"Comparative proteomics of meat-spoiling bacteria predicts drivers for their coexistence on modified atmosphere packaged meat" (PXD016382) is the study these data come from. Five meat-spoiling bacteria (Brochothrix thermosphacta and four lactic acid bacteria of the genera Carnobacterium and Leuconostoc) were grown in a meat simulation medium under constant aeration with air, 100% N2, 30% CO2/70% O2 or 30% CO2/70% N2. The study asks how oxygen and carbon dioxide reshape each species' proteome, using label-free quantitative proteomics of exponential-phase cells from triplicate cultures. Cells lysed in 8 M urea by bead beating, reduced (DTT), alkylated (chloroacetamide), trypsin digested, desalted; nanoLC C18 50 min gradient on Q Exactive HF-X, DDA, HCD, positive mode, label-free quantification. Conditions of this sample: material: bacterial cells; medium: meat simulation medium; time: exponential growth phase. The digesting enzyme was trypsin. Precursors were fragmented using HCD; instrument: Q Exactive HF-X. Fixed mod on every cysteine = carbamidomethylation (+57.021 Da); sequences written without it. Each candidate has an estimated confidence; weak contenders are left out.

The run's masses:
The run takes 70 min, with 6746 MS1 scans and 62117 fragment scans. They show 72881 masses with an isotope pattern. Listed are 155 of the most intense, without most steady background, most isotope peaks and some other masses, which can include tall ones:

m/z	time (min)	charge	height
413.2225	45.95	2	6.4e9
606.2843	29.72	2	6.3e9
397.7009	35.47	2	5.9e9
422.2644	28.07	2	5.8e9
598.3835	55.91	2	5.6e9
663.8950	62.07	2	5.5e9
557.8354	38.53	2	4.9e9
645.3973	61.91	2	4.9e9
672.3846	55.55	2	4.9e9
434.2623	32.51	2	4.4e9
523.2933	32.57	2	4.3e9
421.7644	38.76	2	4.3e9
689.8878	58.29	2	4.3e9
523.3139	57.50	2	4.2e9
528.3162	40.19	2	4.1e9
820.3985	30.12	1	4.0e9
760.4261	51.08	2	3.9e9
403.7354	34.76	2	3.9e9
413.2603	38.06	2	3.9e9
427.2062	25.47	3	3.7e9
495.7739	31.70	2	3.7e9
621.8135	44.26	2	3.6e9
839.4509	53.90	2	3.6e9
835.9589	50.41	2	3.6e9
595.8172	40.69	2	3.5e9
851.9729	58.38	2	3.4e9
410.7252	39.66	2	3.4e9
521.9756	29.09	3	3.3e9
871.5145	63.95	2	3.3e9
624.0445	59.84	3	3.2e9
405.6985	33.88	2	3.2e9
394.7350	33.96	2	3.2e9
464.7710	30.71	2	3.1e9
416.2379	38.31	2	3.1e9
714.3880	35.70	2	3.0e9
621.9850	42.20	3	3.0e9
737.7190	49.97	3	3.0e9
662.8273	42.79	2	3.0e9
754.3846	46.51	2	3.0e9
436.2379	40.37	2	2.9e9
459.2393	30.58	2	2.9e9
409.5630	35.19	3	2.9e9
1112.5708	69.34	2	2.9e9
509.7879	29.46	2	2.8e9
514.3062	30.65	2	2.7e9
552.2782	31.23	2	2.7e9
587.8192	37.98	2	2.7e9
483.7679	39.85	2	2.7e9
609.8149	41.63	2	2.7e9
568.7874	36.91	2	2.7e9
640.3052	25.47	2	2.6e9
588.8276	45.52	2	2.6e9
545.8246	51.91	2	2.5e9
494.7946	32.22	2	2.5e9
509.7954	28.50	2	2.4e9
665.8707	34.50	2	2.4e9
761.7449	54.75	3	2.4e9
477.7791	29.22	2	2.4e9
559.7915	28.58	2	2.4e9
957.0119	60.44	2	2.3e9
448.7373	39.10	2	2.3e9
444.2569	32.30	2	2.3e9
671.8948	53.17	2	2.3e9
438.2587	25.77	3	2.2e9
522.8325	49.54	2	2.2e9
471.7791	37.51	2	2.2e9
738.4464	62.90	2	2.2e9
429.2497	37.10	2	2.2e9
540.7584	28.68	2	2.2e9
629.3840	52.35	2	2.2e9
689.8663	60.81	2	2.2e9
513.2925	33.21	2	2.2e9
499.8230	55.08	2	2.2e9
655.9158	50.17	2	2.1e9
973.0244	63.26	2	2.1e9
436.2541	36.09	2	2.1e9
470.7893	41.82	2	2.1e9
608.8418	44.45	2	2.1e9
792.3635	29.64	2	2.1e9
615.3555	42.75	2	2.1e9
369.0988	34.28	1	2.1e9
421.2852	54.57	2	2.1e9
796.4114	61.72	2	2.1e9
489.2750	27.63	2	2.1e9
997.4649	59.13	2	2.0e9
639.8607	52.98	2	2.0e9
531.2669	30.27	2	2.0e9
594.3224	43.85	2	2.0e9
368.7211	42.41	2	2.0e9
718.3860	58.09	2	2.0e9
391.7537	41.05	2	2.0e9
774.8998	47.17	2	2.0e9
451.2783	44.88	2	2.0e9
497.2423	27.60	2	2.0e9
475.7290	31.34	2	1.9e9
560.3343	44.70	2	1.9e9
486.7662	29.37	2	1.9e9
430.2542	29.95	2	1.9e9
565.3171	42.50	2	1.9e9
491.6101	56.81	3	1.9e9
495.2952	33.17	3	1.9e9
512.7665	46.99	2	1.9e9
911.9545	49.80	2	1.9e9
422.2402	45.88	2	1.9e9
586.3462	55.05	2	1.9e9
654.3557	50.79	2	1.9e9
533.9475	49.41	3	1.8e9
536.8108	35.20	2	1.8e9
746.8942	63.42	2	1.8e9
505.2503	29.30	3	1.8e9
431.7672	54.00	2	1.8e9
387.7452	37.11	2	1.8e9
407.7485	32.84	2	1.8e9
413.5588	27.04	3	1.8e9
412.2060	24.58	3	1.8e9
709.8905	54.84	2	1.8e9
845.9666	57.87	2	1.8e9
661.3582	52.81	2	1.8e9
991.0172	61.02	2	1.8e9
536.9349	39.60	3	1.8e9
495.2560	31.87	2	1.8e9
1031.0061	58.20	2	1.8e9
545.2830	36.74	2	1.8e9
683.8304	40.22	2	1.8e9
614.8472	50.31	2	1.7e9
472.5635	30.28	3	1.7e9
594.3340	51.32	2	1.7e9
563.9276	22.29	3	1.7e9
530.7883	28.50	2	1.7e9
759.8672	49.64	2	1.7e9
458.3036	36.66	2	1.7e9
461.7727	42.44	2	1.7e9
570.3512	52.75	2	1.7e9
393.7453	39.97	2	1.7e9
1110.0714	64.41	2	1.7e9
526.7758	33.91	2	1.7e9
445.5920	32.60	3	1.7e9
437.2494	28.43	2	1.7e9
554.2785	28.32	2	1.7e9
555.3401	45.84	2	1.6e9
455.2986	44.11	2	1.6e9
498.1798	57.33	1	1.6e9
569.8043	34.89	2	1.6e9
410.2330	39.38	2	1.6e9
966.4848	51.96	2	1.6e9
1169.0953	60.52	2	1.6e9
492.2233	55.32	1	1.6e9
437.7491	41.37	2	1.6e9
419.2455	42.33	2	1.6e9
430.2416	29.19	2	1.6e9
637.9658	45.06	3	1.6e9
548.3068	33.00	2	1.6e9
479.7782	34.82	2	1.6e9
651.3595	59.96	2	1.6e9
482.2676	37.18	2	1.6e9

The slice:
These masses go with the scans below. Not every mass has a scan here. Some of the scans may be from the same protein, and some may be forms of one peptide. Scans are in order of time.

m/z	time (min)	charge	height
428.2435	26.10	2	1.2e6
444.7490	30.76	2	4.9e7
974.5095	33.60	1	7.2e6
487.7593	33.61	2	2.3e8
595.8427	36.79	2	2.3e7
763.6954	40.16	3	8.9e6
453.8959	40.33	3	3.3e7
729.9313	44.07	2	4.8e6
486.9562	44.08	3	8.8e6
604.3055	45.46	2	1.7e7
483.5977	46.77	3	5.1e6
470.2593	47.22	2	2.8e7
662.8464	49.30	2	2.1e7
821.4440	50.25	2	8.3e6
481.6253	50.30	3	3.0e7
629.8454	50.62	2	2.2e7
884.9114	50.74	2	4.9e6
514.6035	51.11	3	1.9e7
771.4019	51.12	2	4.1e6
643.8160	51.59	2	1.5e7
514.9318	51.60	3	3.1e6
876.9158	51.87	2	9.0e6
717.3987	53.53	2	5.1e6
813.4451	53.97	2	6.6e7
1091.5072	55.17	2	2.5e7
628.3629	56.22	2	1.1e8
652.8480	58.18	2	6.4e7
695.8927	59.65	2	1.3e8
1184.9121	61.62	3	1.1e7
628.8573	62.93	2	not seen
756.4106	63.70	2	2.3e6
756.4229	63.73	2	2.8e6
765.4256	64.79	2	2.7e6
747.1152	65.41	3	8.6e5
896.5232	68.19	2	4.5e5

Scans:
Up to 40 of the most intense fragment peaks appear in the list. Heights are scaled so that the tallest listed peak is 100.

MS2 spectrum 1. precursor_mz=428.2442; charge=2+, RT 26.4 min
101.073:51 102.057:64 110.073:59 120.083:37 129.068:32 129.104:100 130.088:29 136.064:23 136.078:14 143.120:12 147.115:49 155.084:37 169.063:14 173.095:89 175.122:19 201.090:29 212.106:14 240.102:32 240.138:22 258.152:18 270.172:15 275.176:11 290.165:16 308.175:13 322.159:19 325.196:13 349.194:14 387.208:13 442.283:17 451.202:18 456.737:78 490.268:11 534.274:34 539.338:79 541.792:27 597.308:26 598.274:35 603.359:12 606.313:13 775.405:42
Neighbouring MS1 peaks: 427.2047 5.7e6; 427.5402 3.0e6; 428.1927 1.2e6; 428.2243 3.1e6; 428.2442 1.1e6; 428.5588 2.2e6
Leading candidate: TSQPPIGR - 0.90
From: Fatty acid-binding protein DegV (CKN69_09495, A0A7Z8CX10)
Ion assignments:
101.073 51 unknown
102.057 64 unknown
110.073 59 unknown
120.083 37 unknown
129.068 32 unknown
129.104 100 unknown
130.088 29 unknown
136.064 23 unknown
136.078 14 unknown
143.120 12 unknown
147.115 49 unknown
155.084 37 unknown
169.063 14 unknown
173.095 89 unknown
175.122 19 y1
201.090 29 unknown
212.106 14 unknown
240.102 32 unknown
240.138 22 unknown
258.152 18 unknown
270.172 15 y5^2+
275.176 11 unknown
290.165 16 unknown
308.175 13 unknown
322.159 19 unknown
325.196 13 unknown
349.194 14 unknown
387.208 13 unknown
442.283 17 y4
451.202 18 unknown
456.737 78 unknown
490.268 11 unknown
534.274 34 unknown
539.338 79 y5
541.792 27 unknown
597.308 26 unknown
598.274 35 unknown
603.359 12 unknown
606.313 13 b6-18
775.405 42 unknown

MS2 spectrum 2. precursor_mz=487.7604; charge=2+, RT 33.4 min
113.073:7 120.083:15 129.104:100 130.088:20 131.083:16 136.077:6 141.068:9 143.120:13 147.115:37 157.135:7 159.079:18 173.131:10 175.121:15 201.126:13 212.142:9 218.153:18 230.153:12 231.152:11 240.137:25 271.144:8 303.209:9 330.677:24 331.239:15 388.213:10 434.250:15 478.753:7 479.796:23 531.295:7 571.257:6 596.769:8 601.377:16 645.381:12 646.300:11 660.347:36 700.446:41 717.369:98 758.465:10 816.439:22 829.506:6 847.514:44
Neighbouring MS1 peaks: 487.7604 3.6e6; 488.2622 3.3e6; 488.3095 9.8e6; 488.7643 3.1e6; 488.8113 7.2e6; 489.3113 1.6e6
Leading candidate: GTVGPEMGVK - 0.99
From: Deoxyribose-phosphate aldolase (deoC, A0A5F0MBS3)
Ion assignments:
113.073 7 unknown
120.083 15 unknown
129.104 100 y1-18
130.088 20 y1-17
131.083 16 a2
136.077 6 unknown
141.068 9 b2-18
143.120 13 unknown
147.115 37 y1
157.135 7 unknown
159.079 18 b2
173.131 10 internal-TV-28
175.121 15 unknown
201.126 13 internal-TV
212.142 9 unknown
218.153 18 unknown
230.153 12 a3
231.152 11 unknown
240.137 25 b3-18
271.144 8 unknown
303.209 9 y3
330.677 24 y6^2+
331.239 15 unknown
388.213 10 unknown
434.250 15 y4
478.753 7 p-18^2+
479.796 23 unknown
531.295 7 unknown
571.257 6 unknown
596.769 8 unknown
601.377 16 unknown
645.381 12 unknown
646.300 11 unknown
660.347 36 y6
700.446 41 unknown
717.369 98 y7
758.465 10 unknown
816.439 22 y8
829.506 6 unknown
847.514 44 unknown
Probably co-isolated: KFVNGVLAK (2+, m/z 488.31): y2 218.153, y3 331.239, y6 601.377, b6 645.381, y7 700.446, b7 758.465, b8 829.506, y8 847.514

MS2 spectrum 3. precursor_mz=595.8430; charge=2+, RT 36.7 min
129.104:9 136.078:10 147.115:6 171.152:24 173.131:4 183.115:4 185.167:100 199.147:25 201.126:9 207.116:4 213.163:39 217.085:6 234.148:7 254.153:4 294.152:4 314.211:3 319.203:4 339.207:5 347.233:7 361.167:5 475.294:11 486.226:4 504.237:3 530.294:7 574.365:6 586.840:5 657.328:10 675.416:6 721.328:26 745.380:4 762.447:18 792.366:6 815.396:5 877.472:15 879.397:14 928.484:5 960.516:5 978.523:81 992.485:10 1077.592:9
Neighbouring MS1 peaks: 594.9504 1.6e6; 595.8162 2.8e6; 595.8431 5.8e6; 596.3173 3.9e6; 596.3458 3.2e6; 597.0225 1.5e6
Leading candidate: IVTDSTVQLSK - 0.99
From: Fatty acid-binding protein DegV (CKN69_09495, A0A7Z8CX10)
Ion assignments:
129.104 9 y1-18
136.078 10 unknown
147.115 6 y1
171.152 24 unknown
173.131 4 internal-VT-28
183.115 4 internal-VT-18
185.167 100 a2
199.147 25 unknown
201.126 9 internal-VT
207.116 4 unknown
213.163 39 b2
217.085 6 internal-TD
234.148 7 y2
254.153 4 unknown
294.152 4 unknown
314.211 3 b3
319.203 4 unknown
339.207 5 unknown
347.233 7 y3
361.167 5 unknown
475.294 11 y4
486.226 4 unknown
504.237 3 unknown
530.294 7 y10-18^2+
574.365 6 y5
586.840 5 p-18^2+
657.328 10 unknown
675.416 6 y6
721.328 26 unknown
745.380 4 unknown
762.447 18 y7
792.366 6 unknown
815.396 5 unknown
877.472 15 y8
879.397 14 unknown
928.484 5 unknown
960.516 5 y9-18
978.523 81 y9
992.485 10 unknown
1077.592 9 y10
Probably co-isolated: VVISAPASGDM(+15.99)K (2+, m/z 595.82): b2 199.147, y2 294.152, y7 721.328, y8 792.366, y9 879.397, y10 992.485

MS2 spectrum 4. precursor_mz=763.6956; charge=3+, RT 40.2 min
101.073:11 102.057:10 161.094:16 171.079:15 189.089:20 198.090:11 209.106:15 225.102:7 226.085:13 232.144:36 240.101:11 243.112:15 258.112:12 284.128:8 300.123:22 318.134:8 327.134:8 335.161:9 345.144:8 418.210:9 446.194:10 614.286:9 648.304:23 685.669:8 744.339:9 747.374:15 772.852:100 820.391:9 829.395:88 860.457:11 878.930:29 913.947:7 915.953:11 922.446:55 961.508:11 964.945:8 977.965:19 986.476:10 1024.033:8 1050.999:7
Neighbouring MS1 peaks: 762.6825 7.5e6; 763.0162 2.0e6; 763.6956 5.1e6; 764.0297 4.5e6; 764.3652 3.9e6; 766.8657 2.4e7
Leading candidate: TSEQSVIGCNDHTLVTEADGR - 0.99
From: Nucleoside triphosphate/diphosphate phosphatase (CKN69_02010, A0A2R7ZYY0)
Ion assignments:
101.073 11 imm(Q)
102.057 10 imm(E)
161.094 16 a2
171.079 15 b2-18
189.089 20 b2
198.090 11 unknown
209.106 15 unknown
225.102 7 unknown
226.085 13 unknown
232.144 36 y2
240.101 11 internal-EQ-18
243.112 15 unknown
258.112 12 internal-EQ
284.128 8 unknown
300.123 22 b3-18
318.134 8 b3
327.134 8 internal-SEQ-18
335.161 9 unknown
345.144 8 internal-SEQ
418.210 9 y4
446.194 10 b4
614.286 9 b6-18
648.304 23 y6
685.669 8 unknown
744.339 9 y13^2+
747.374 15 y7
772.852 100 y14^2+
820.391 9 y15-18^2+
829.395 88 y15^2+
860.457 11 y8
878.930 29 y16^2+
913.947 7 unknown
915.953 11 unknown
922.446 55 y17^2+
961.508 11 y9
964.945 8 unknown
977.965 19 y18-17^2+
986.476 10 y18^2+
1024.033 8 unknown
1050.999 7 y19^2+

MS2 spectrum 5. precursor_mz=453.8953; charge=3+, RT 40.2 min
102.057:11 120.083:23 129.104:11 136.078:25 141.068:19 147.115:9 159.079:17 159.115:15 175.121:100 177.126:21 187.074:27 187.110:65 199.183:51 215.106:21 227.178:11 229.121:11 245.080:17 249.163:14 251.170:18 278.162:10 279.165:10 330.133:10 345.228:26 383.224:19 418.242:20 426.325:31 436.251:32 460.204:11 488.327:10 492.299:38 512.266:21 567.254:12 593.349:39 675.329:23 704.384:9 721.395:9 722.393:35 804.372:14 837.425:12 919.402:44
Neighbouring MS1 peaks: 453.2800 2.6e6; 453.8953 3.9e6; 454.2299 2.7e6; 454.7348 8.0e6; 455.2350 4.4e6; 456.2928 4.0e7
Leading candidate: LLDVDEYEAHR - 0.99
From: Nucleoside triphosphate/diphosphate phosphatase (CKN69_02010, A0A2R7ZYY0)
Ion assignments:
102.057 11 imm(E)
120.083 23 unknown
129.104 11 unknown
136.078 25 imm(Y)
141.068 19 unknown
147.115 9 unknown
159.079 17 unknown
159.115 15 unknown
175.121 100 y1
177.126 21 unknown
187.074 27 unknown
187.110 65 unknown
199.183 51 a2
215.106 21 unknown
227.178 11 b2
229.121 11 unknown
245.080 17 unknown
249.163 14 unknown
251.170 18 unknown
278.162 10 unknown
279.165 10 unknown
330.133 10 internal-DVD
345.228 26 unknown
383.224 19 y3
418.242 20 unknown
426.325 31 unknown
436.251 32 unknown
460.204 11 y7^2+
488.327 10 unknown
492.299 38 unknown
512.266 21 y4
567.254 12 y9^2+
593.349 39 unknown
675.329 23 y5
704.384 9 unknown
721.395 9 unknown
722.393 35 unknown
804.372 14 y6
837.425 12 unknown
919.402 44 y7
Probably co-isolated: ADETFGLR (2+, m/z 454.73): b2 187.074, y3 345.228, y4 492.299, y5 593.349, y6 722.393, y7 837.425

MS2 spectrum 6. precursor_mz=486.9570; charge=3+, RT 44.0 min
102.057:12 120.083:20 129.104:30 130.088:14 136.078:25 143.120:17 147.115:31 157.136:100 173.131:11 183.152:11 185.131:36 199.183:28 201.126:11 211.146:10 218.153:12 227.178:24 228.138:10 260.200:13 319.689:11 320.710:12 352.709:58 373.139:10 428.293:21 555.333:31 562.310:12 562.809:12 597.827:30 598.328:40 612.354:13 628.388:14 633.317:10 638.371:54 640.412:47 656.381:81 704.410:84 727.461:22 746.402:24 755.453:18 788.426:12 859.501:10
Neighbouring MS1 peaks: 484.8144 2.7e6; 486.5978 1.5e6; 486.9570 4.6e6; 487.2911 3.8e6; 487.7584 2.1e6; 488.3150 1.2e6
Leading candidate: RVLGETVPLM(+15.99)SLK - 0.99
From: Septum site-determining protein MinD (minD, A0A2R8A131)
Ion assignments:
102.057 12 imm(E)
120.083 20 b2-17^2+
129.104 30 y1-18
130.088 14 y1-17
136.078 25 unknown
143.120 17 unknown
147.115 31 y1
157.136 100 unknown
173.131 11 internal-TV-28
183.152 11 internal-PL-28
185.131 36 unknown
199.183 28 unknown
201.126 11 internal-TV
211.146 10 internal-PL
218.153 12 unknown
227.178 24 unknown
228.138 10 unknown
260.200 13 y2
319.689 11 b6-18^2+
320.710 12 y6-64^2+
352.709 58 y6^2+
373.139 10 unknown
428.293 21 unknown
555.333 31 b5
562.310 12 unknown
562.809 12 unknown
597.827 30 unknown
598.328 40 unknown
612.354 13 unknown
628.388 14 a6
633.317 10 unknown
638.371 54 b6-18
640.412 47 y6-64
656.381 81 b6
704.410 84 y6
727.461 22 a7
746.402 24 unknown
755.453 18 b7
788.426 12 unknown
859.501 10 unknown

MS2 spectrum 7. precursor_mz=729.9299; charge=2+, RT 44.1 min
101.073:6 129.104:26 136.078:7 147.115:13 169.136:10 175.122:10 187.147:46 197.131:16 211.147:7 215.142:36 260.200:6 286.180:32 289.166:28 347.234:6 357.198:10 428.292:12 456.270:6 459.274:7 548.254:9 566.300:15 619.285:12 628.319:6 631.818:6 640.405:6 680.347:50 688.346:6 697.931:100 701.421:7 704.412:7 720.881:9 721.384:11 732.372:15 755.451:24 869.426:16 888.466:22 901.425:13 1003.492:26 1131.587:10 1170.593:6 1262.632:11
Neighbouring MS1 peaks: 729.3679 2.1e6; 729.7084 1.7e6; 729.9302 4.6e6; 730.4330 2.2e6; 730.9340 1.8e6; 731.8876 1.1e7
Same neutral mass as scan 6, in a different charge state and at about the same time. Shared peaks include scan 6's b7, y1, y2 and y6.
Leading candidate: RVLGETVPLM(+15.99)SLK - 0.90
From: Septum site-determining protein MinD (minD, A0A2R8A131)
Ion assignments:
101.073 6 unknown
129.104 26 y1-18
136.078 7 unknown
147.115 13 y1
169.136 10 unknown
175.122 10 unknown
187.147 46 unknown
197.131 16 unknown
211.147 7 unknown
215.142 36 unknown
260.200 6 y2
286.180 32 unknown
289.166 28 unknown
347.234 6 y3
357.198 10 unknown
428.292 12 unknown
456.270 6 unknown
459.274 7 unknown
548.254 9 unknown
566.300 15 unknown
619.285 12 unknown
628.319 6 unknown
631.818 6 unknown
640.405 6 unknown
680.347 50 unknown
688.346 6 unknown
697.931 100 p-64^2+
701.421 7 unknown
704.412 7 y6
720.881 9 unknown
721.384 11 unknown
732.372 15 unknown
755.451 24 b7
869.426 16 unknown
888.466 22 unknown
901.425 13 unknown
1003.492 26 unknown
1131.587 10 unknown
1170.593 6 unknown
1262.632 11 unknown

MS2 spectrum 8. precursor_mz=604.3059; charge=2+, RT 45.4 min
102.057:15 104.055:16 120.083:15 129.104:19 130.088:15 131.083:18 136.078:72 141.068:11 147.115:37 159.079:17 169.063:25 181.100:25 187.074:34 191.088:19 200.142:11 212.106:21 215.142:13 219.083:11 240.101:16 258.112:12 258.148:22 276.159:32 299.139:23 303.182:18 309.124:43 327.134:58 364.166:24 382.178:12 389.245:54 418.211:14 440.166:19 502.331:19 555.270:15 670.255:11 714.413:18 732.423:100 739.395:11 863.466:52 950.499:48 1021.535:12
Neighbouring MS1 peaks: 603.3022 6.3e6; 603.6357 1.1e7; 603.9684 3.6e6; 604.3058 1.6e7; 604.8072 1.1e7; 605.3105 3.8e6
Leading candidate: EGASMETILEK - 0.99
From: Fatty acid-binding protein DegV (CKN69_09495, A0A7Z8CX10)
Ion assignments:
102.057 15 a1
104.055 16 imm(M)
120.083 15 unknown
129.104 19 y1-18
130.088 15 y1-17
131.083 18 unknown
136.078 72 unknown
141.068 11 unknown
147.115 37 y1
159.079 17 a2
169.063 25 b2-18
181.100 25 unknown
187.074 34 b2
191.088 19 internal-SM-28
200.142 11 unknown
212.106 21 unknown
215.142 13 internal-TI
219.083 11 internal-SM
240.101 16 b3-18
258.112 12 b3
258.148 22 y2-18
276.159 32 y2
299.139 23 unknown
303.182 18 unknown
309.124 43 unknown
327.134 58 b4-18
364.166 24 unknown
382.178 12 unknown
389.245 54 y3
418.211 14 unknown
440.166 19 unknown
502.331 19 y4
555.270 15 unknown
670.255 11 unknown
714.413 18 y6-18
732.423 100 y6
739.395 11 unknown
863.466 52 y7
950.499 48 y8
1021.535 12 y9

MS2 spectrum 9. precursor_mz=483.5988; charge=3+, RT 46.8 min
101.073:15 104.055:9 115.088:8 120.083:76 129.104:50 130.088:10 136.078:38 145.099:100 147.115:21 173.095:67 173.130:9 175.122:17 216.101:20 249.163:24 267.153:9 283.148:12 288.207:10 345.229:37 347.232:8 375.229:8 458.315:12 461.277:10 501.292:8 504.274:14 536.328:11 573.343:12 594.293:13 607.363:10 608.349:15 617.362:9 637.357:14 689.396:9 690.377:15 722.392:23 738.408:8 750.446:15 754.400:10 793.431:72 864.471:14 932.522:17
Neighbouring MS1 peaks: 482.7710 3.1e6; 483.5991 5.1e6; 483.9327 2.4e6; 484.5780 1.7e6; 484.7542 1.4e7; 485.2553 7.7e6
Leading candidate: KVCLIDM(+15.99)DIGLR - 0.90
From: Septum site-determining protein MinD (minD, A0A2R8A131)
Ion assignments:
101.073 15 unknown
104.055 9 imm(M)
115.088 8 unknown
120.083 76 unknown
129.104 50 unknown
130.088 10 unknown
136.078 38 unknown
145.099 100 unknown
147.115 21 unknown
173.095 67 unknown
173.130 9 unknown
175.122 17 y1
216.101 20 unknown
249.163 24 unknown
267.153 9 unknown
283.148 12 unknown
288.207 10 y2
345.229 37 y3
347.232 8 unknown
375.229 8 unknown
458.315 12 y4
461.277 10 unknown
501.292 8 b4
504.274 14 unknown
536.328 11 unknown
573.343 12 y5
594.293 13 unknown
607.363 10 unknown
608.349 15 unknown
617.362 9 unknown
637.357 14 unknown
689.396 9 unknown
690.377 15 unknown
722.392 23 unknown
738.408 8 unknown
750.446 15 unknown
754.400 10 unknown
793.431 72 unknown
864.471 14 unknown
932.522 17 unknown

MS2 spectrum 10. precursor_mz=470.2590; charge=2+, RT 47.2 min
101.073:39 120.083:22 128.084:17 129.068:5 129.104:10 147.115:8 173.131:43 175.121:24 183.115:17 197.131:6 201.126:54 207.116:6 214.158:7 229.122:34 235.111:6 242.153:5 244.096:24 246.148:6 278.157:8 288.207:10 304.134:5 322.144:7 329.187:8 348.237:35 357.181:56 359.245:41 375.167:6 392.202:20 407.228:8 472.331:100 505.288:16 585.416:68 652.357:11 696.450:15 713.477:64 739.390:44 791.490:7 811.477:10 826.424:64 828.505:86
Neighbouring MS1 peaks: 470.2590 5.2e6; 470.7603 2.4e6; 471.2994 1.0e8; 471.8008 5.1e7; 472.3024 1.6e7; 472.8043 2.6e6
Leading candidate: ISSFLNMK - 0.99
From: Fatty acid-binding protein DegV (CKN69_09495, A0A7Z8CX10)
Ion assignments:
101.073 39 unknown
120.083 22 imm(F)
128.084 17 unknown
129.068 5 unknown
129.104 10 y1-18
147.115 8 y1
173.131 43 a2
175.121 24 unknown
183.115 17 b2-18
197.131 6 unknown
201.126 54 b2
207.116 6 unknown
214.158 7 unknown
229.122 34 unknown
235.111 6 unknown
242.153 5 unknown
244.096 24 unknown
246.148 6 unknown
278.157 8 y2
288.207 10 unknown
304.134 5 internal-SSF-18
322.144 7 internal-SSF
329.187 8 unknown
348.237 35 unknown
357.181 56 unknown
359.245 41 unknown
375.167 6 unknown
392.202 20 y3
407.228 8 unknown
472.331 100 unknown
505.288 16 y4
585.416 68 unknown
652.357 11 y5
696.450 15 unknown
713.477 64 unknown
739.390 44 y6
791.490 7 unknown
811.477 10 unknown
826.424 64 y7
828.505 86 unknown

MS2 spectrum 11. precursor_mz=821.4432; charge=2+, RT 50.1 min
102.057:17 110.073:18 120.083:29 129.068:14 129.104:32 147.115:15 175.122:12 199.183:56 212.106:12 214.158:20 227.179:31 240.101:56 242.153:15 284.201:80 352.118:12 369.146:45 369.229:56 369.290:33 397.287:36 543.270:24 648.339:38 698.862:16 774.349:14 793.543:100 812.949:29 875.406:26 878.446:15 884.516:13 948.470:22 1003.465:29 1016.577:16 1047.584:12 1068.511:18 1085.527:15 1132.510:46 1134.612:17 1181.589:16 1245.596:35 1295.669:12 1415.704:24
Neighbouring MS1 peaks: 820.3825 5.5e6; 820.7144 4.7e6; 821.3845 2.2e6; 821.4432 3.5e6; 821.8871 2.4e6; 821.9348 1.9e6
Leading candidate: IIGLLEQTEM(+15.99)EPPR - 0.99
From: Septum site-determining protein MinD (minD, A0A2R8A131)
Ion assignments:
102.057 17 imm(E)
110.073 18 unknown
120.083 29 unknown
129.068 14 unknown
129.104 32 unknown
147.115 15 unknown
175.122 12 y1
199.183 56 a2
212.106 12 unknown
214.158 20 unknown
227.179 31 b2
240.101 56 unknown
242.153 15 unknown
284.201 80 b3
352.118 12 unknown
369.146 45 unknown
369.229 56 y3
369.290 33 a4
397.287 36 b4
543.270 24 unknown
648.339 38 unknown
698.862 16 unknown
774.349 14 y6
793.543 100 unknown
812.949 29 unknown
875.406 26 y7
878.446 15 unknown
884.516 13 unknown
948.470 22 unknown
1003.465 29 y8
1016.577 16 unknown
1047.584 12 unknown
1068.511 18 y9-64
1085.527 15 unknown
1132.510 46 y9
1134.612 17 unknown
1181.589 16 y10-64
1245.596 35 y10
1295.669 12 unknown
1415.704 24 y12

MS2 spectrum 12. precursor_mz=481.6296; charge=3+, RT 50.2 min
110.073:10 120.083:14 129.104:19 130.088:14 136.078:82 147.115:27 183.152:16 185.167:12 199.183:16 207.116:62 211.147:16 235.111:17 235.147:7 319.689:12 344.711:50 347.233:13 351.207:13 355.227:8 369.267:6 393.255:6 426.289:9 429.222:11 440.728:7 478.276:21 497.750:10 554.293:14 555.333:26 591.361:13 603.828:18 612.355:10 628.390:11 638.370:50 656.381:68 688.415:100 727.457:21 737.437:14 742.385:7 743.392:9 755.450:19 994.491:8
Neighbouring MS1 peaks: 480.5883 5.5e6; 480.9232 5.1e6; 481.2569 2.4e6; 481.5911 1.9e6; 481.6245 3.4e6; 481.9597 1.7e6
Compared with scan 7, this peptide measures about 15.98 Da lighter. The peaks in common include scan 7's b7, y1 and y3.
Leading candidate: RVLGETVPLMSLK - 0.90
From: Septum site-determining protein MinD (minD, A0A2R8A131)
Ion assignments:
110.073 10 unknown
120.083 14 b2-17^2+
129.104 19 y1-18
130.088 14 y1-17
136.078 82 unknown
147.115 27 y1
183.152 16 internal-PL-28
185.167 12 unknown
199.183 16 unknown
207.116 62 unknown
211.147 16 internal-PL
235.111 17 unknown
235.147 7 unknown
319.689 12 b6-18^2+
344.711 50 y6^2+
347.233 13 y3
351.207 13 unknown
355.227 8 unknown
369.267 6 b3
393.255 6 unknown
426.289 9 b4
429.222 11 internal-PLMS
440.728 7 unknown
478.276 21 y4
497.750 10 unknown
554.293 14 unknown
555.333 26 b5
591.361 13 y5
603.828 18 unknown
612.355 10 unknown
628.390 11 a6
638.370 50 b6-18
656.381 68 b6
688.415 100 y6
727.457 21 a7
737.437 14 b7-18
742.385 7 unknown
743.392 9 unknown
755.450 19 b7
994.491 8 unknown

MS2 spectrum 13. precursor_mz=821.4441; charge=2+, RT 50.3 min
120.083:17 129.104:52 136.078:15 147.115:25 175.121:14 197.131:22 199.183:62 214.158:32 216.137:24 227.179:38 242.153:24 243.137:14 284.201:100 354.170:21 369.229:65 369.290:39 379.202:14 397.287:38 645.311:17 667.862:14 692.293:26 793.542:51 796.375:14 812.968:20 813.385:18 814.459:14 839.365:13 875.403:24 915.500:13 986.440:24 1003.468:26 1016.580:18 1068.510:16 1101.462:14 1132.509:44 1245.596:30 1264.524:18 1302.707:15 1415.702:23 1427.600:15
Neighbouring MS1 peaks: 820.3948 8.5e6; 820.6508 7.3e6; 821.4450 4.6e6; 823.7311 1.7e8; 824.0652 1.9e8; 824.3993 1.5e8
Same precursor as scan 11 and at about the same time. Recurring here: scan 11's b4, y1, y3, y7, y8, y9, y10 and y12.
Leading candidate: IIGLLEQTEM(+15.99)EPPR - 0.99
From: Septum site-determining protein MinD (minD, A0A2R8A131)
Ion assignments:
120.083 17 unknown
129.104 52 unknown
136.078 15 unknown
147.115 25 unknown
175.121 14 y1
197.131 22 unknown
199.183 62 a2
214.158 32 unknown
216.137 24 unknown
227.179 38 b2
242.153 24 unknown
243.137 14 internal-LE
284.201 100 b3
354.170 21 unknown
369.229 65 y3
369.290 39 a4
379.202 14 unknown
397.287 38 b4
645.311 17 y5
667.862 14 unknown
692.293 26 unknown
793.542 51 unknown
796.375 14 unknown
812.968 20 unknown
813.385 18 unknown
814.459 14 unknown
839.365 13 unknown
875.403 24 y7
915.500 13 unknown
986.440 24 y8-17
1003.468 26 y8
1016.580 18 unknown
1068.510 16 y9-64
1101.462 14 unknown
1132.509 44 y9
1245.596 30 y10
1264.524 18 unknown
1302.707 15 unknown
1415.702 23 y12
1427.600 15 unknown

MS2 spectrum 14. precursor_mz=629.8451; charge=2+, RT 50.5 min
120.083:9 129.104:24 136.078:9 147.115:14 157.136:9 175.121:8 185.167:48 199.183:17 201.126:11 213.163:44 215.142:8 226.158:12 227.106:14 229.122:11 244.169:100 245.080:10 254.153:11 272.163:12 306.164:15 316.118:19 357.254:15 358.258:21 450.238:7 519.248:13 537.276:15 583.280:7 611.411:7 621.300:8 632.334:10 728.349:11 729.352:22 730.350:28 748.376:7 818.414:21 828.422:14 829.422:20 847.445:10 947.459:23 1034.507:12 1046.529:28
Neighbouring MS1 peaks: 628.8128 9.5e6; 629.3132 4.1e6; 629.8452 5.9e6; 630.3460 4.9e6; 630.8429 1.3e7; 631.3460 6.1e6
Leading candidate: VLVEWINEEK - 0.99
From: Nucleoside triphosphate/diphosphate phosphatase (CKN69_02010, A0A2R7ZYY0)
Ion assignments:
120.083 9 unknown
129.104 24 y1-18
136.078 9 unknown
147.115 14 y1
157.136 9 unknown
175.121 8 unknown
185.167 48 a2
199.183 17 unknown
201.126 11 unknown
213.163 44 b2
215.142 8 unknown
226.158 12 unknown
227.106 14 unknown
229.122 11 unknown
244.169 100 unknown
245.080 10 unknown
254.153 11 unknown
272.163 12 unknown
306.164 15 unknown
316.118 19 unknown
357.254 15 unknown
358.258 21 unknown
450.238 7 unknown
519.248 13 y4
537.276 15 unknown
583.280 7 unknown
611.411 7 unknown
621.300 8 unknown
632.334 10 y5
728.349 11 unknown
729.352 22 unknown
730.350 28 unknown
748.376 7 unknown
818.414 21 y6
828.422 14 unknown
829.422 20 unknown
847.445 10 unknown
947.459 23 y7
1034.507 12 unknown
1046.529 28 y8

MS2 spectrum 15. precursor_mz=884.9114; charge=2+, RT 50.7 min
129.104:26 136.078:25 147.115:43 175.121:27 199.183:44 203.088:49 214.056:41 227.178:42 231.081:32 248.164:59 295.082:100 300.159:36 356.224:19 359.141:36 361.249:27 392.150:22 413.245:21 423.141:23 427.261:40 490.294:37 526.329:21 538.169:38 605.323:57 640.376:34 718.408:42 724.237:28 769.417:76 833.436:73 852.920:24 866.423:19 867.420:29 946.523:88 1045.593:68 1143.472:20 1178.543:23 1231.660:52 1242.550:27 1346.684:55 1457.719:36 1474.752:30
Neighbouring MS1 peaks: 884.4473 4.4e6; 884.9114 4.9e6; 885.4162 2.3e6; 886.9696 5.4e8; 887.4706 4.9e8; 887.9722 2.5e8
Leading candidate: M(+15.99)M(+15.99)QDGEVLDIDEITK - 0.99
From: Septum site-determining protein MinD (minD, A0A2R8A131)
Ion assignments:
129.104 26 y1-18
136.078 25 unknown
147.115 43 y1
175.121 27 unknown
199.183 44 unknown
203.088 49 unknown
214.056 41 unknown
227.178 42 unknown
231.081 32 b2-64
248.164 59 y2
295.082 100 b2
300.159 36 unknown
356.224 19 unknown
359.141 36 b3-64
361.249 27 y3
392.150 22 unknown
413.245 21 unknown
423.141 23 b3
427.261 40 unknown
490.294 37 y4
526.329 21 unknown
538.169 38 b4
605.323 57 y5
640.376 34 unknown
718.408 42 y6
724.237 28 b6
769.417 76 unknown
833.436 73 y7
852.920 24 p-64^2+
866.423 19 unknown
867.420 29 unknown
946.523 88 y8
1045.593 68 y9
1143.472 20 unknown
1178.543 23 unknown
1231.660 52 y11
1242.550 27 unknown
1346.684 55 y12
1457.719 36 y13-17
1474.752 30 y13

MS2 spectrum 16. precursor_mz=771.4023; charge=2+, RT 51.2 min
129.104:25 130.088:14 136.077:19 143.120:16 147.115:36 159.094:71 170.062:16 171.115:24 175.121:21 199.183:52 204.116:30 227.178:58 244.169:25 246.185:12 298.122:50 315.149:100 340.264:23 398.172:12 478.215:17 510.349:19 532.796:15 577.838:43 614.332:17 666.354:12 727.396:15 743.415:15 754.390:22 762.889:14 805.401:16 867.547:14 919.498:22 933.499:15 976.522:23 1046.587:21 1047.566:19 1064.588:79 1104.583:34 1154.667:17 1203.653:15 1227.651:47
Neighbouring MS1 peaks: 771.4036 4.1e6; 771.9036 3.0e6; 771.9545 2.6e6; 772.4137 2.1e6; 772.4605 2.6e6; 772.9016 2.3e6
Leading candidate: WQYPNDIDHILK - 0.90
From: Nucleoside triphosphate/diphosphate phosphatase (CKN69_02010, A0A2R7ZYY0)
Ion assignments:
129.104 25 y1-18
130.088 14 y1-17
136.077 19 imm(Y)
143.120 16 unknown
147.115 36 y1
159.094 71 imm(W)
170.062 16 unknown
171.115 24 unknown
175.121 21 unknown
199.183 52 unknown
204.116 30 unknown
227.178 58 unknown
244.169 25 unknown
246.185 12 unknown
298.122 50 b2-17
315.149 100 b2
340.264 23 unknown
398.172 12 unknown
478.215 17 b3
510.349 19 y4
532.796 15 y9^2+
577.838 43 unknown
614.332 17 y10^2+
666.354 12 unknown
727.396 15 unknown
743.415 15 unknown
754.390 22 unknown
762.889 14 p-17^2+
805.401 16 unknown
867.547 14 unknown
919.498 22 unknown
933.499 15 unknown
976.522 23 unknown
1046.587 21 unknown
1047.566 19 y9-17
1064.588 79 y9
1104.583 34 unknown
1154.667 17 unknown
1203.653 15 unknown
1227.651 47 y10
Probably co-isolated: IIIVGAGPGVGYEVAK (2+, m/z 771.96): b2 227.178, b3 340.264, y6 666.354, y9 919.498, y10 976.522, y12 1104.583, y13 1203.653

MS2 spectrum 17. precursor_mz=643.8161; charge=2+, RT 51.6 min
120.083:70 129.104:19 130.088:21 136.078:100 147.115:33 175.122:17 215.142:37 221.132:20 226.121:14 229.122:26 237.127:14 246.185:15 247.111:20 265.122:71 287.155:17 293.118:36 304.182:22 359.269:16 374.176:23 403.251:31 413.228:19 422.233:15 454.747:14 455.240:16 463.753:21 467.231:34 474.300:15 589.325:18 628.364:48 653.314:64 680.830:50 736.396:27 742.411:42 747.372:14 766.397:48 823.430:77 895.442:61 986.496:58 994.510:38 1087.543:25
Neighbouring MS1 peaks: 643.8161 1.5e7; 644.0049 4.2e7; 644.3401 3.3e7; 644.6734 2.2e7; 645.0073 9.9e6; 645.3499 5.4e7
Leading candidate: EYVELWYER - 0.99
From: Nucleoside triphosphate/diphosphate phosphatase (CKN69_02010, A0A2R7ZYY0)
Ion assignments:
120.083 70 unknown
129.104 19 unknown
130.088 21 unknown
136.078 100 imm(Y)
147.115 33 unknown
175.122 17 y1
215.142 37 unknown
221.132 20 unknown
226.121 14 unknown
229.122 26 unknown
237.127 14 unknown
246.185 15 unknown
247.111 20 unknown
265.122 71 a2
287.155 17 unknown
293.118 36 b2
304.182 22 unknown
359.269 16 unknown
374.176 23 b3-18
403.251 31 unknown
413.228 19 unknown
422.233 15 unknown
454.747 14 unknown
455.240 16 unknown
463.753 21 unknown
467.231 34 y3
474.300 15 unknown
589.325 18 unknown
628.364 48 unknown
653.314 64 y4
680.830 50 unknown
736.396 27 unknown
742.411 42 unknown
747.372 14 unknown
766.397 48 y5
823.430 77 unknown
895.442 61 y6
986.496 58 unknown
994.510 38 y7
1087.543 25 unknown

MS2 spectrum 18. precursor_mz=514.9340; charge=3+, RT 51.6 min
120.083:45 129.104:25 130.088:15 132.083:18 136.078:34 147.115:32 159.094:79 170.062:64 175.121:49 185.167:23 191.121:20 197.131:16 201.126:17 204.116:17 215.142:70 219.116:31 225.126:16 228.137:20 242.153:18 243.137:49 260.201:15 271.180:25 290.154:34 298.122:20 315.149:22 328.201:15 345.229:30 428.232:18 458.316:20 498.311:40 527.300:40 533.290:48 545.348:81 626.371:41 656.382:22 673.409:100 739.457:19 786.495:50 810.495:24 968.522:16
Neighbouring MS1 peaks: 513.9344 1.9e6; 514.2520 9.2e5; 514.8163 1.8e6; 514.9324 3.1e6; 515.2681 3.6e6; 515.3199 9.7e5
Leading candidate: none found

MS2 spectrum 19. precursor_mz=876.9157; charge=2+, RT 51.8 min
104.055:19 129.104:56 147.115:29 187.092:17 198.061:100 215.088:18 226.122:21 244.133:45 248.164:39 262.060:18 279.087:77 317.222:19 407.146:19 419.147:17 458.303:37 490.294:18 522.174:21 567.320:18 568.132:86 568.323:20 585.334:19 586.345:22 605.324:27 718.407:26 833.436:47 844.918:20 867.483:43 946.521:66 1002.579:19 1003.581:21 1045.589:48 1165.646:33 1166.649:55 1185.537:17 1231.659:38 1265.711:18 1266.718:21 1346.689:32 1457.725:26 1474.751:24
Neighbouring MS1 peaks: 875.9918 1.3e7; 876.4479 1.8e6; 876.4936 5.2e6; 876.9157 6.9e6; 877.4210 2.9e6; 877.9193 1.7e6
Against scan 15, this peptide measures about 15.99 Da lighter. The peaks in common include scan 15's y5, y6, y7, y8, y9, y11, y12 and y13. Shifted by that mass: scan 15's b2 to 279.087, b3 to 407.146, b4 to 522.174.
Leading candidate: MM(+15.99)QDGEVLDIDEITK - 0.85 or M(+15.99)MQDGEVLDIDEITK - 0.10
The doubt is over which residue is modified.
From: Septum site-determining protein MinD (minD, A0A2R8A131)
Ion assignments (top candidate):
104.055 19 imm(M)
129.104 56 y1-18
147.115 29 y1
187.092 17 unknown
198.061 100 unknown
215.088 18 b2-64
226.122 21 unknown
244.133 45 unknown
248.164 39 y2
262.060 18 unknown
279.087 77 b2
317.222 19 unknown
407.146 19 b3
419.147 17 unknown
458.303 37 unknown
490.294 18 y4
522.174 21 b4
567.320 18 unknown
568.132 86 unknown
568.323 20 unknown
585.334 19 unknown
586.345 22 unknown
605.324 27 y5
718.407 26 y6
833.436 47 y7
844.918 20 p-64^2+
867.483 43 unknown
946.521 66 y8
1002.579 19 unknown
1003.581 21 unknown
1045.589 48 y9
1165.646 33 unknown
1166.649 55 unknown
1185.537 17 unknown
1231.659 38 y11
1265.711 18 unknown
1266.718 21 unknown
1346.689 32 y12
1457.725 26 y13-17
1474.751 24 y13

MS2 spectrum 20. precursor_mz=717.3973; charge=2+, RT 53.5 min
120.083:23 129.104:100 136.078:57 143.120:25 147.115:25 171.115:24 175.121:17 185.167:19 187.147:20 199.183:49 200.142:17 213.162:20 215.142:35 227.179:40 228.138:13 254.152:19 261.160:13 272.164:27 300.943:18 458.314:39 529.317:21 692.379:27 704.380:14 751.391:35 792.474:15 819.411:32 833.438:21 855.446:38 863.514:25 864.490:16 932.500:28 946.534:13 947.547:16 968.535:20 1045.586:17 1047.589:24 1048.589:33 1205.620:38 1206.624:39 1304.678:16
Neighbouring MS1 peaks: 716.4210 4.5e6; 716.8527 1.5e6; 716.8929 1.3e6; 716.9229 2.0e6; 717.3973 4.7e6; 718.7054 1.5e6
Leading candidate: KVCLIDMDIGLR isolated at M+1 - 0.99
From: Septum site-determining protein MinD (minD, A0A2R8A131)
Ion assignments:
120.083 23 unknown
129.104 100 unknown
136.078 57 unknown
143.120 25 unknown
147.115 25 unknown
171.115 24 unknown
175.121 17 y1
185.167 19 unknown
187.147 20 unknown
199.183 49 unknown
200.142 17 unknown
213.162 20 unknown
215.142 35 unknown
227.179 40 unknown
228.138 13 unknown
254.152 19 unknown
261.160 13 unknown
272.164 27 unknown
300.943 18 unknown
458.314 39 y4
529.317 21 unknown
692.379 27 unknown
704.380 14 y6
751.391 35 unknown
792.474 15 unknown
819.411 32 y7
833.438 21 unknown
855.446 38 unknown
863.514 25 unknown
864.490 16 unknown
932.500 28 y8
946.534 13 unknown
947.547 16 unknown
968.535 20 unknown
1045.586 17 y9
1047.589 24 unknown
1048.589 33 unknown
1205.620 38 y10
1206.624 39 y10 isotope
1304.678 16 y11

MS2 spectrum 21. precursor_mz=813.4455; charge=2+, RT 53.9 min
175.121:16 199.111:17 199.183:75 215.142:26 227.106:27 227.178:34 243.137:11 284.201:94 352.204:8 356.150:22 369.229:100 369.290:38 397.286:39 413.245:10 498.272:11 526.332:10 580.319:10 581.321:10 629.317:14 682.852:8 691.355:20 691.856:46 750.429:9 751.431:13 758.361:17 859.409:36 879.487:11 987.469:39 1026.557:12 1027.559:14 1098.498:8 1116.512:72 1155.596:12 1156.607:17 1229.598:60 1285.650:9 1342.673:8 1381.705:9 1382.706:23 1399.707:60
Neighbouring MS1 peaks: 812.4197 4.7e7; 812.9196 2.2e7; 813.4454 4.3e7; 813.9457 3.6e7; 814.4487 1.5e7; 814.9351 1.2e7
Against scan 11, the neutral mass is about 16.00 Da lighter. Recurring here: that scan's b2, b3, b4, y1 and y3. Shifted by that mass: that scan's y6 to 758.361, y7 to 859.409, y8 to 987.469, y9 to 1116.512, y10 to 1229.598.
Leading candidate: IIGLLEQTEMEPPR - 0.99
From: Septum site-determining protein MinD (minD, A0A2R8A131)
Ion assignments:
175.121 16 y1
199.111 17 internal-EP-28
199.183 75 a2
215.142 26 internal-LE-28
227.106 27 internal-EP
227.178 34 b2
243.137 11 internal-LE
284.201 94 b3
352.204 8 y3-17
356.150 22 unknown
369.229 100 y3
369.290 38 a4
397.286 39 b4
413.245 10 internal-GLLE
498.272 11 y4
526.332 10 unknown
580.319 10 unknown
581.321 10 unknown
629.317 14 y5
682.852 8 unknown
691.355 20 y12-18^2+
691.856 46 unknown
750.429 9 unknown
751.431 13 unknown
758.361 17 y6
859.409 36 y7
879.487 11 unknown
987.469 39 y8
1026.557 12 unknown
1027.559 14 unknown
1098.498 8 y9-18
1116.512 72 y9
1155.596 12 unknown
1156.607 17 unknown
1229.598 60 y10
1285.650 9 unknown
1342.673 8 y11
1381.705 9 y12-18
1382.706 23 unknown
1399.707 60 y12

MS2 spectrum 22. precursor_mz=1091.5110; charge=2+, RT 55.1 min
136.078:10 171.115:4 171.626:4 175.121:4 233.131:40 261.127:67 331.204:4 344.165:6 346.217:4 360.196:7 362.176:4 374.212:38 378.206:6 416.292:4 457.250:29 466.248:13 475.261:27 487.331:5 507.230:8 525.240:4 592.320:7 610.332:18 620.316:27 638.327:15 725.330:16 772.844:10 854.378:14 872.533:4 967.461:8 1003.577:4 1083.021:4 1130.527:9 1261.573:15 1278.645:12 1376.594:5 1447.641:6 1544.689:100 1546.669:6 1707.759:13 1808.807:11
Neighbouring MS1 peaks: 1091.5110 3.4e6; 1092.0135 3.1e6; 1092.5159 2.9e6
Leading candidate: none found

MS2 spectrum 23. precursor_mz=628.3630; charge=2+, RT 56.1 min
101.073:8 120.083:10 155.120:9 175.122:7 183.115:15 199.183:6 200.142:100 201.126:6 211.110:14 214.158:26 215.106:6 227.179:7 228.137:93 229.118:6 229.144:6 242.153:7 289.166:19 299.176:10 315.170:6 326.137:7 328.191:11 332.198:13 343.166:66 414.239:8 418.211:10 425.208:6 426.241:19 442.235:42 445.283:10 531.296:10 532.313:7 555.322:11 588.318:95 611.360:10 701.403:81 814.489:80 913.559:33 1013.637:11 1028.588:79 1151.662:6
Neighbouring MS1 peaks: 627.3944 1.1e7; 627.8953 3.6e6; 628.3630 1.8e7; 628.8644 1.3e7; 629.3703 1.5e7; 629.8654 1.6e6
Leading candidate: NLDVILGLENR - 0.99
From: Septum site-determining protein MinD (minD, A0A2R8A131)
Ion assignments:
101.073 8 unknown
120.083 10 unknown
155.120 9 unknown
175.122 7 y1
183.115 15 unknown
199.183 6 internal-IL-28
200.142 100 a2
201.126 6 unknown
211.110 14 b2-17
214.158 26 unknown
215.106 6 internal-DV
227.179 7 internal-IL
228.137 93 b2
229.118 6 unknown
229.144 6 unknown
242.153 7 unknown
289.166 19 y2
299.176 10 unknown
315.170 6 a3
326.137 7 b3-17
328.191 11 internal-LDV
332.198 13 unknown
343.166 66 b3
414.239 8 a4
418.211 10 y3
425.208 6 b4-17
426.241 19 unknown
442.235 42 b4
445.283 10 unknown
531.296 10 y4
532.313 7 unknown
555.322 11 b5
588.318 95 y5
611.360 10 unknown
701.403 81 y6
814.489 80 y7
913.559 33 y8
1013.637 11 unknown
1028.588 79 y9
1151.662 6 unknown

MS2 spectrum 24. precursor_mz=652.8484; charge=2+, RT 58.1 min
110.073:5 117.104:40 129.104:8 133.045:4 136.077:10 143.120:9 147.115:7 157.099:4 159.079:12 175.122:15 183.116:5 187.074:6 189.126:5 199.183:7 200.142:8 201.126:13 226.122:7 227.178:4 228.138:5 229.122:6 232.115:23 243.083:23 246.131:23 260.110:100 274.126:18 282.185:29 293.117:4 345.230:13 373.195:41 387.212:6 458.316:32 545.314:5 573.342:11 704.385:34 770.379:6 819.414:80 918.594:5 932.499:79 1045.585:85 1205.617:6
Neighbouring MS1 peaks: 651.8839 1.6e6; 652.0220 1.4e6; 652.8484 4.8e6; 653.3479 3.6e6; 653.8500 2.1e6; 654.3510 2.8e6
Against scan 9, this peptide measures about 144.09 Da lighter. The peaks in common include that scan's y1, y3, y4 and y5.
Leading candidate: VCLIDMDIGLR - 0.99
From: Septum site-determining protein MinD (minD, A0A2R8A131)
Ion assignments:
110.073 5 unknown
117.104 40 unknown
129.104 8 unknown
133.045 4 imm(C(cam))
136.077 10 unknown
143.120 9 unknown
147.115 7 unknown
157.099 4 unknown
159.079 12 unknown
175.122 15 y1
183.116 5 unknown
187.074 6 unknown
189.126 5 unknown
199.183 7 internal-LI-28
200.142 8 unknown
201.126 13 internal-ID-28
226.122 7 unknown
227.178 4 internal-LI
228.138 5 unknown
229.122 6 internal-ID
232.115 23 a2
243.083 23 unknown
246.131 23 internal-CL-28
260.110 100 b2
274.126 18 internal-CL
282.185 29 unknown
293.117 4 unknown
345.230 13 y3
373.195 41 b3
387.212 6 internal-CLI
458.316 32 y4
545.314 5 unknown
573.342 11 y5
704.385 34 y6
770.379 6 unknown
819.414 80 y7
918.594 5 unknown
932.499 79 y8
1045.585 85 y9
1205.617 6 y10

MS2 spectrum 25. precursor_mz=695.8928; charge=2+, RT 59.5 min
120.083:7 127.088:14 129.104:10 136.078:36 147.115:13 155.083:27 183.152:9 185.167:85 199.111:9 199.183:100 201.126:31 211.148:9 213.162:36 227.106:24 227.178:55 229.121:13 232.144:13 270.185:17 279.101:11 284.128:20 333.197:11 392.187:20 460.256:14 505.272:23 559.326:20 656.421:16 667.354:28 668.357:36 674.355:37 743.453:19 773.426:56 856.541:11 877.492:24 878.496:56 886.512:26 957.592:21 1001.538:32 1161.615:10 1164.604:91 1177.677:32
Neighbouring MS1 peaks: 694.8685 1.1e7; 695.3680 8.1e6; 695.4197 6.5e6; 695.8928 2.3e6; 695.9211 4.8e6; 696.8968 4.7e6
Leading candidate: IIYDIVDVVEGR - 0.99
From: Septum site-determining protein MinD (minD, A0A2R8A131)
Ion assignments:
120.083 7 unknown
127.088 14 unknown
129.104 10 unknown
136.078 36 imm(Y)
147.115 13 unknown
155.083 27 unknown
183.152 9 unknown
185.167 85 unknown
199.111 9 unknown
199.183 100 a2
201.126 31 internal-DI-28
211.148 9 unknown
213.162 36 unknown
227.106 24 unknown
227.178 55 b2
229.121 13 internal-DI
232.144 13 y2
270.185 17 unknown
279.101 11 internal-YD
284.128 20 unknown
333.197 11 unknown
392.187 20 internal-IYD
460.256 14 y4
505.272 23 b4
559.326 20 y5
656.421 16 unknown
667.354 28 unknown
668.357 36 unknown
674.355 37 y6
743.453 19 unknown
773.426 56 y7
856.541 11 unknown
877.492 24 unknown
878.496 56 unknown
886.512 26 y8
957.592 21 unknown
1001.538 32 y9
1161.615 10 unknown
1164.604 91 y10
1177.677 32 unknown
Probably co-isolated: LVGYTISPILWK (2+, m/z 695.42): y1 147.115, b2 213.162, b3 270.185, y2 333.197, y5 656.421, y6 743.453, y7 856.541, y8 957.592, y10 1177.677

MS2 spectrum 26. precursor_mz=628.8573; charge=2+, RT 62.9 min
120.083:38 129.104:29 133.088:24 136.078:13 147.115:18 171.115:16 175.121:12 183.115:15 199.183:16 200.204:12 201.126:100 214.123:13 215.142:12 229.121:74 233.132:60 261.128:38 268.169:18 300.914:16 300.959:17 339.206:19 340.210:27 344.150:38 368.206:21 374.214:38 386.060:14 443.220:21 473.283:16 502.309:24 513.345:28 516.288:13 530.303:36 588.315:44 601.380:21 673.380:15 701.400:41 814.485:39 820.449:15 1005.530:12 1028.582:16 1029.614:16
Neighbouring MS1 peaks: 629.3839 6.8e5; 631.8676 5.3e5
Compared with scan 23, this peptide measures about 0.99 Da heavier. Recurring here: that scan's y1, y5, y6, y7 and y9. Moved by the same mass: scan 23's b2 to 229.121, b3 to 344.150, b4 to 443.220.
Leading candidate: N(+0.98)LDVILGLENR - 0.98
From: Septum site-determining protein MinD (minD, A0A2R8A131)
Ion assignments:
120.083 38 unknown
129.104 29 unknown
133.088 24 unknown
136.078 13 unknown
147.115 18 unknown
171.115 16 unknown
175.121 12 y1
183.115 15 unknown
199.183 16 unknown
200.204 12 unknown
201.126 100 a2
214.123 13 unknown
215.142 12 unknown
229.121 74 b2
233.132 60 unknown
261.128 38 unknown
268.169 18 unknown
300.914 16 unknown
300.959 17 unknown
339.206 19 unknown
340.210 27 unknown
344.150 38 b3
368.206 21 unknown
374.214 38 unknown
386.060 14 unknown
443.220 21 b4
473.283 16 unknown
502.309 24 unknown
513.345 28 unknown
516.288 13 unknown
530.303 36 unknown
588.315 44 y5
601.380 21 unknown
673.380 15 unknown
701.400 41 y6
814.485 39 y7
820.449 15 unknown
1005.530 12 unknown
1028.582 16 y9
1029.614 16 unknown

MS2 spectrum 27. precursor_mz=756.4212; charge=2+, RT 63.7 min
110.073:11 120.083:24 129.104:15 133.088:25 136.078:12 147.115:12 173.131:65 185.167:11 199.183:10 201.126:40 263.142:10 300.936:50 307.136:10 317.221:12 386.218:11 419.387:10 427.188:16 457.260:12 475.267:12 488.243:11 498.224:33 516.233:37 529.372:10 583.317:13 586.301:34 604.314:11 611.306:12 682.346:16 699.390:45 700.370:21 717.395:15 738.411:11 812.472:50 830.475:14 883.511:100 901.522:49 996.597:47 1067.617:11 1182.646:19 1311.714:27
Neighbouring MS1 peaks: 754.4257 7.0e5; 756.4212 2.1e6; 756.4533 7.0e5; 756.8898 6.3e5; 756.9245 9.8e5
Leading candidate: none found

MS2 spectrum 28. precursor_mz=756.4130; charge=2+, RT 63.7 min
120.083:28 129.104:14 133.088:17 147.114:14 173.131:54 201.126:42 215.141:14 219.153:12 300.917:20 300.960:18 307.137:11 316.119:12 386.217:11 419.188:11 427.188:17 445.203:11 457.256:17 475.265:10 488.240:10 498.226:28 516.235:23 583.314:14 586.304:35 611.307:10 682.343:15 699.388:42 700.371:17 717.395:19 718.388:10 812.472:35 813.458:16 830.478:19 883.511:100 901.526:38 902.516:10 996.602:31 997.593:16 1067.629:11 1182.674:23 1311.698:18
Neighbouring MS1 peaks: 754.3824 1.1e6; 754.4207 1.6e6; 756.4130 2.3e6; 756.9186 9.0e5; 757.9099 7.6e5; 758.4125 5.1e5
Leading candidate: unknown

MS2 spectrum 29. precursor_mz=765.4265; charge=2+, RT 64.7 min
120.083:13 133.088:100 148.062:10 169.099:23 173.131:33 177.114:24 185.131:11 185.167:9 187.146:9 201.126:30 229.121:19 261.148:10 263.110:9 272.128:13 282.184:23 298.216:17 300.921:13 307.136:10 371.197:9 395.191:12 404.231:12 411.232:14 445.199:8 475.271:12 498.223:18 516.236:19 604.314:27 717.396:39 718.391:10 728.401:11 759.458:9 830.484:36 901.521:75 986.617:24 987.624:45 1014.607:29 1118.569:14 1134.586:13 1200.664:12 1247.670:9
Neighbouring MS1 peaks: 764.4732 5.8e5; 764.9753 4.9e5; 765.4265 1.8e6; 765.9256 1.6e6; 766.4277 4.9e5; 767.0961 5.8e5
Leading candidate: SLEDAIALIEAGATR - 0.99
From: Deoxyribose-phosphate aldolase (deoC, A0A5F0MBS3)
Ion assignments:
120.083 13 unknown
133.088 100 unknown
148.062 10 unknown
169.099 23 unknown
173.131 33 a2
177.114 24 unknown
185.131 11 internal-AI
185.167 9 unknown
187.146 9 unknown
201.126 30 b2
229.121 19 unknown
261.148 10 unknown
263.110 9 unknown
272.128 13 unknown
282.184 23 unknown
298.216 17 internal-IAL
300.921 13 unknown
307.136 10 unknown
371.197 9 internal-DAIA
395.191 12 unknown
404.231 12 y4
411.232 14 unknown
445.199 8 b4
475.271 12 y5
498.223 18 b5-18
516.236 19 b5
604.314 27 y6
717.396 39 y7
718.391 10 unknown
728.401 11 unknown
759.458 9 unknown
830.484 36 y8
901.521 75 y9
986.617 24 unknown
987.624 45 unknown
1014.607 29 y10
1118.569 14 unknown
1134.586 13 unknown
1200.664 12 y12
1247.670 9 unknown

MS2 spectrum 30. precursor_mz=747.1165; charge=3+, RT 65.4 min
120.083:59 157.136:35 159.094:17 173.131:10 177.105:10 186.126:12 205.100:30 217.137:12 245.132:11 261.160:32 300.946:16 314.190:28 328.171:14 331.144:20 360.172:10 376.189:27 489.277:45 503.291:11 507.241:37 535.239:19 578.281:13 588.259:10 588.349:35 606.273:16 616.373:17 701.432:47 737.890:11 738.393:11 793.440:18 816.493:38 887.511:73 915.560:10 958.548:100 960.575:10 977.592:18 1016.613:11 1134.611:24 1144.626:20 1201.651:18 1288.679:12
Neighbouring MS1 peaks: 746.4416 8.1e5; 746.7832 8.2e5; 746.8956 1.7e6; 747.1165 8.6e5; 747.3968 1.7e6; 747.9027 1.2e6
Leading candidate: AIGITHIGLTPFTVSLIENLK isolated at M+2 - 0.90
From: Fatty acid-binding protein DegV (CKN69_09495, A0A7Z8CX10)
Ion assignments:
120.083 59 imm(F)
157.136 35 a2
159.094 17 unknown
173.131 10 unknown
177.105 10 unknown
186.126 12 unknown
205.100 30 unknown
217.137 12 unknown
245.132 11 unknown
261.160 32 unknown
300.946 16 unknown
314.190 28 unknown
328.171 14 unknown
331.144 20 unknown
360.172 10 unknown
376.189 27 unknown
489.277 45 unknown
503.291 11 y4
507.241 37 unknown
535.239 19 unknown
578.281 13 unknown
588.259 10 unknown
588.349 35 unknown
606.273 16 unknown
616.373 17 y5
701.432 47 unknown
737.890 11 unknown
738.393 11 unknown
793.440 18 unknown
816.493 38 y7
887.511 73 unknown
915.560 10 y8
958.548 100 unknown
960.575 10 unknown
977.592 18 b10
1016.613 11 y9
1134.611 24 unknown
1144.626 20 unknown
1201.651 18 unknown
1288.679 12 unknown

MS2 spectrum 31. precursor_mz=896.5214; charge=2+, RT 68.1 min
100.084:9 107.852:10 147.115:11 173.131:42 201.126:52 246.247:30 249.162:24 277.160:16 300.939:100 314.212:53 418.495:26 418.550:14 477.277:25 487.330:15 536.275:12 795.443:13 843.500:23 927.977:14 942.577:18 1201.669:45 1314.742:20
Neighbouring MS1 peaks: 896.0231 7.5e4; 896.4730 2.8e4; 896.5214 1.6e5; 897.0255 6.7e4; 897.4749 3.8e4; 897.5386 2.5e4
Leading candidate: TVLYICVVNLENLIK isolated at M+1 - 0.99
From: Fatty acid-binding protein DegV (CKN69_09495, A0A7Z8CX10)
Ion assignments:
100.084 9 unknown
107.852 10 unknown
147.115 11 y1
173.131 42 a2
201.126 52 b2
246.247 30 unknown
249.162 24 internal-LY-28
277.160 16 internal-LY
300.939 100 unknown
314.212 53 b3
418.495 26 unknown
418.550 14 unknown
477.277 25 b4
487.330 15 y4
536.275 12 unknown
795.443 13 unknown
843.500 23 y7
927.977 14 unknown
942.577 18 y8
1201.669 45 y10
1314.742 20 y11

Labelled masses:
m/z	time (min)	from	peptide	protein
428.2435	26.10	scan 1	TSQPPIGR	Fatty acid-binding protein DegV (A0A7Z8CX10)
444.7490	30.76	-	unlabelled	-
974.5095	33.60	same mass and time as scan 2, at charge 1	GTVGPEMGVK	deoC
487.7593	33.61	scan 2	GTVGPEMGVK	deoC
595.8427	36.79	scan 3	IVTDSTVQLSK	Fatty acid-binding protein DegV (A0A7Z8CX10)
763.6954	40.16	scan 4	TSEQSVIGCNDHTLVTEADGR	Nucleoside triphosphate/diphosphate phosphatase (A0A2R7ZYY0)
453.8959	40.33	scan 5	LLDVDEYEAHR	Nucleoside triphosphate/diphosphate phosphatase (A0A2R7ZYY0)
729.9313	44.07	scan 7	RVLGETVPLM(+15.99)SLK	minD
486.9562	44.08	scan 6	RVLGETVPLM(+15.99)SLK	minD
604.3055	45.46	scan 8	EGASMETILEK	Fatty acid-binding protein DegV (A0A7Z8CX10)
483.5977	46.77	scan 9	KVCLIDM(+15.99)DIGLR	minD
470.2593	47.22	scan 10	ISSFLNMK	Fatty acid-binding protein DegV (A0A7Z8CX10)
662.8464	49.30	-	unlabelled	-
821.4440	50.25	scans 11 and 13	IIGLLEQTEM(+15.99)EPPR	minD
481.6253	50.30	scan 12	RVLGETVPLMSLK	minD
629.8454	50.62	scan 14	VLVEWINEEK	Nucleoside triphosphate/diphosphate phosphatase (A0A2R7ZYY0)
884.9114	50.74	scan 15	M(+15.99)M(+15.99)QDGEVLDIDEITK	minD
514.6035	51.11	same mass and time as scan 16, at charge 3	WQYPNDIDHILK	Nucleoside triphosphate/diphosphate phosphatase (A0A2R7ZYY0)
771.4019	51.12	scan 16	WQYPNDIDHILK	Nucleoside triphosphate/diphosphate phosphatase (A0A2R7ZYY0)
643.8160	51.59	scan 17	EYVELWYER	Nucleoside triphosphate/diphosphate phosphatase (A0A2R7ZYY0)
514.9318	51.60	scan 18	unlabelled	-
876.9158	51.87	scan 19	MM(+15.99)QDGEVLDIDEITK (site uncertain)	minD
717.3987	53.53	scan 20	KVCLIDMDIGLR isolated at M+1	minD
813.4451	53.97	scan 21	IIGLLEQTEMEPPR	minD
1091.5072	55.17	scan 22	unlabelled	-
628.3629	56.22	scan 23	NLDVILGLENR	minD
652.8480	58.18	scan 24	VCLIDMDIGLR	minD
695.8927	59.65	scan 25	IIYDIVDVVEGR	minD
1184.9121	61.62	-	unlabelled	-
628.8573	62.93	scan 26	N(+0.98)LDVILGLENR	minD
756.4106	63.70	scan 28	unlabelled	-
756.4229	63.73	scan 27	unlabelled	-
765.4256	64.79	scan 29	SLEDAIALIEAGATR	deoC
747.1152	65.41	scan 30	AIGITHIGLTPFTVSLIENLK isolated at M+2	Fatty acid-binding protein DegV (A0A7Z8CX10)
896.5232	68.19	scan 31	TVLYICVVNLENLIK isolated at M+1	Fatty acid-binding protein DegV (A0A7Z8CX10)

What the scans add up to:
- Scans 1, 3, 8, 10, 30 and 31: 6 peptides of Fatty acid-binding protein DegV (CKN69_09495, A0A7Z8CX10). These scans cover residues 6-16, 62-69, 136-146, 154-168, 179-186 and 227-247 of its 280 residues.
- Scans 2 and 29: 2 peptides of Deoxyribose-phosphate aldolase (deoC, A0A5F0MBS3). These scans cover residues 174-183 and 190-204 of its 223 residues.
- Scans 4, 5, 14, 16 and 17: 5 peptides of Nucleoside triphosphate/diphosphate phosphatase (CKN69_02010, A0A2R7ZYY0). These scans cover residues 33-53, 118-128, 131-142, 147-156 and 162-170 of its 177 residues.
- Scans 6, 7, 9, 11, 12, 13, 15, 19, 20, 21, 23, 24, 25 and 26: 7 peptides of Septum site-determining protein MinD (minD, A0A2R8A131). These scans cover residues 33-67, 156-169, 179-193 and 237-249 of its 262 residues.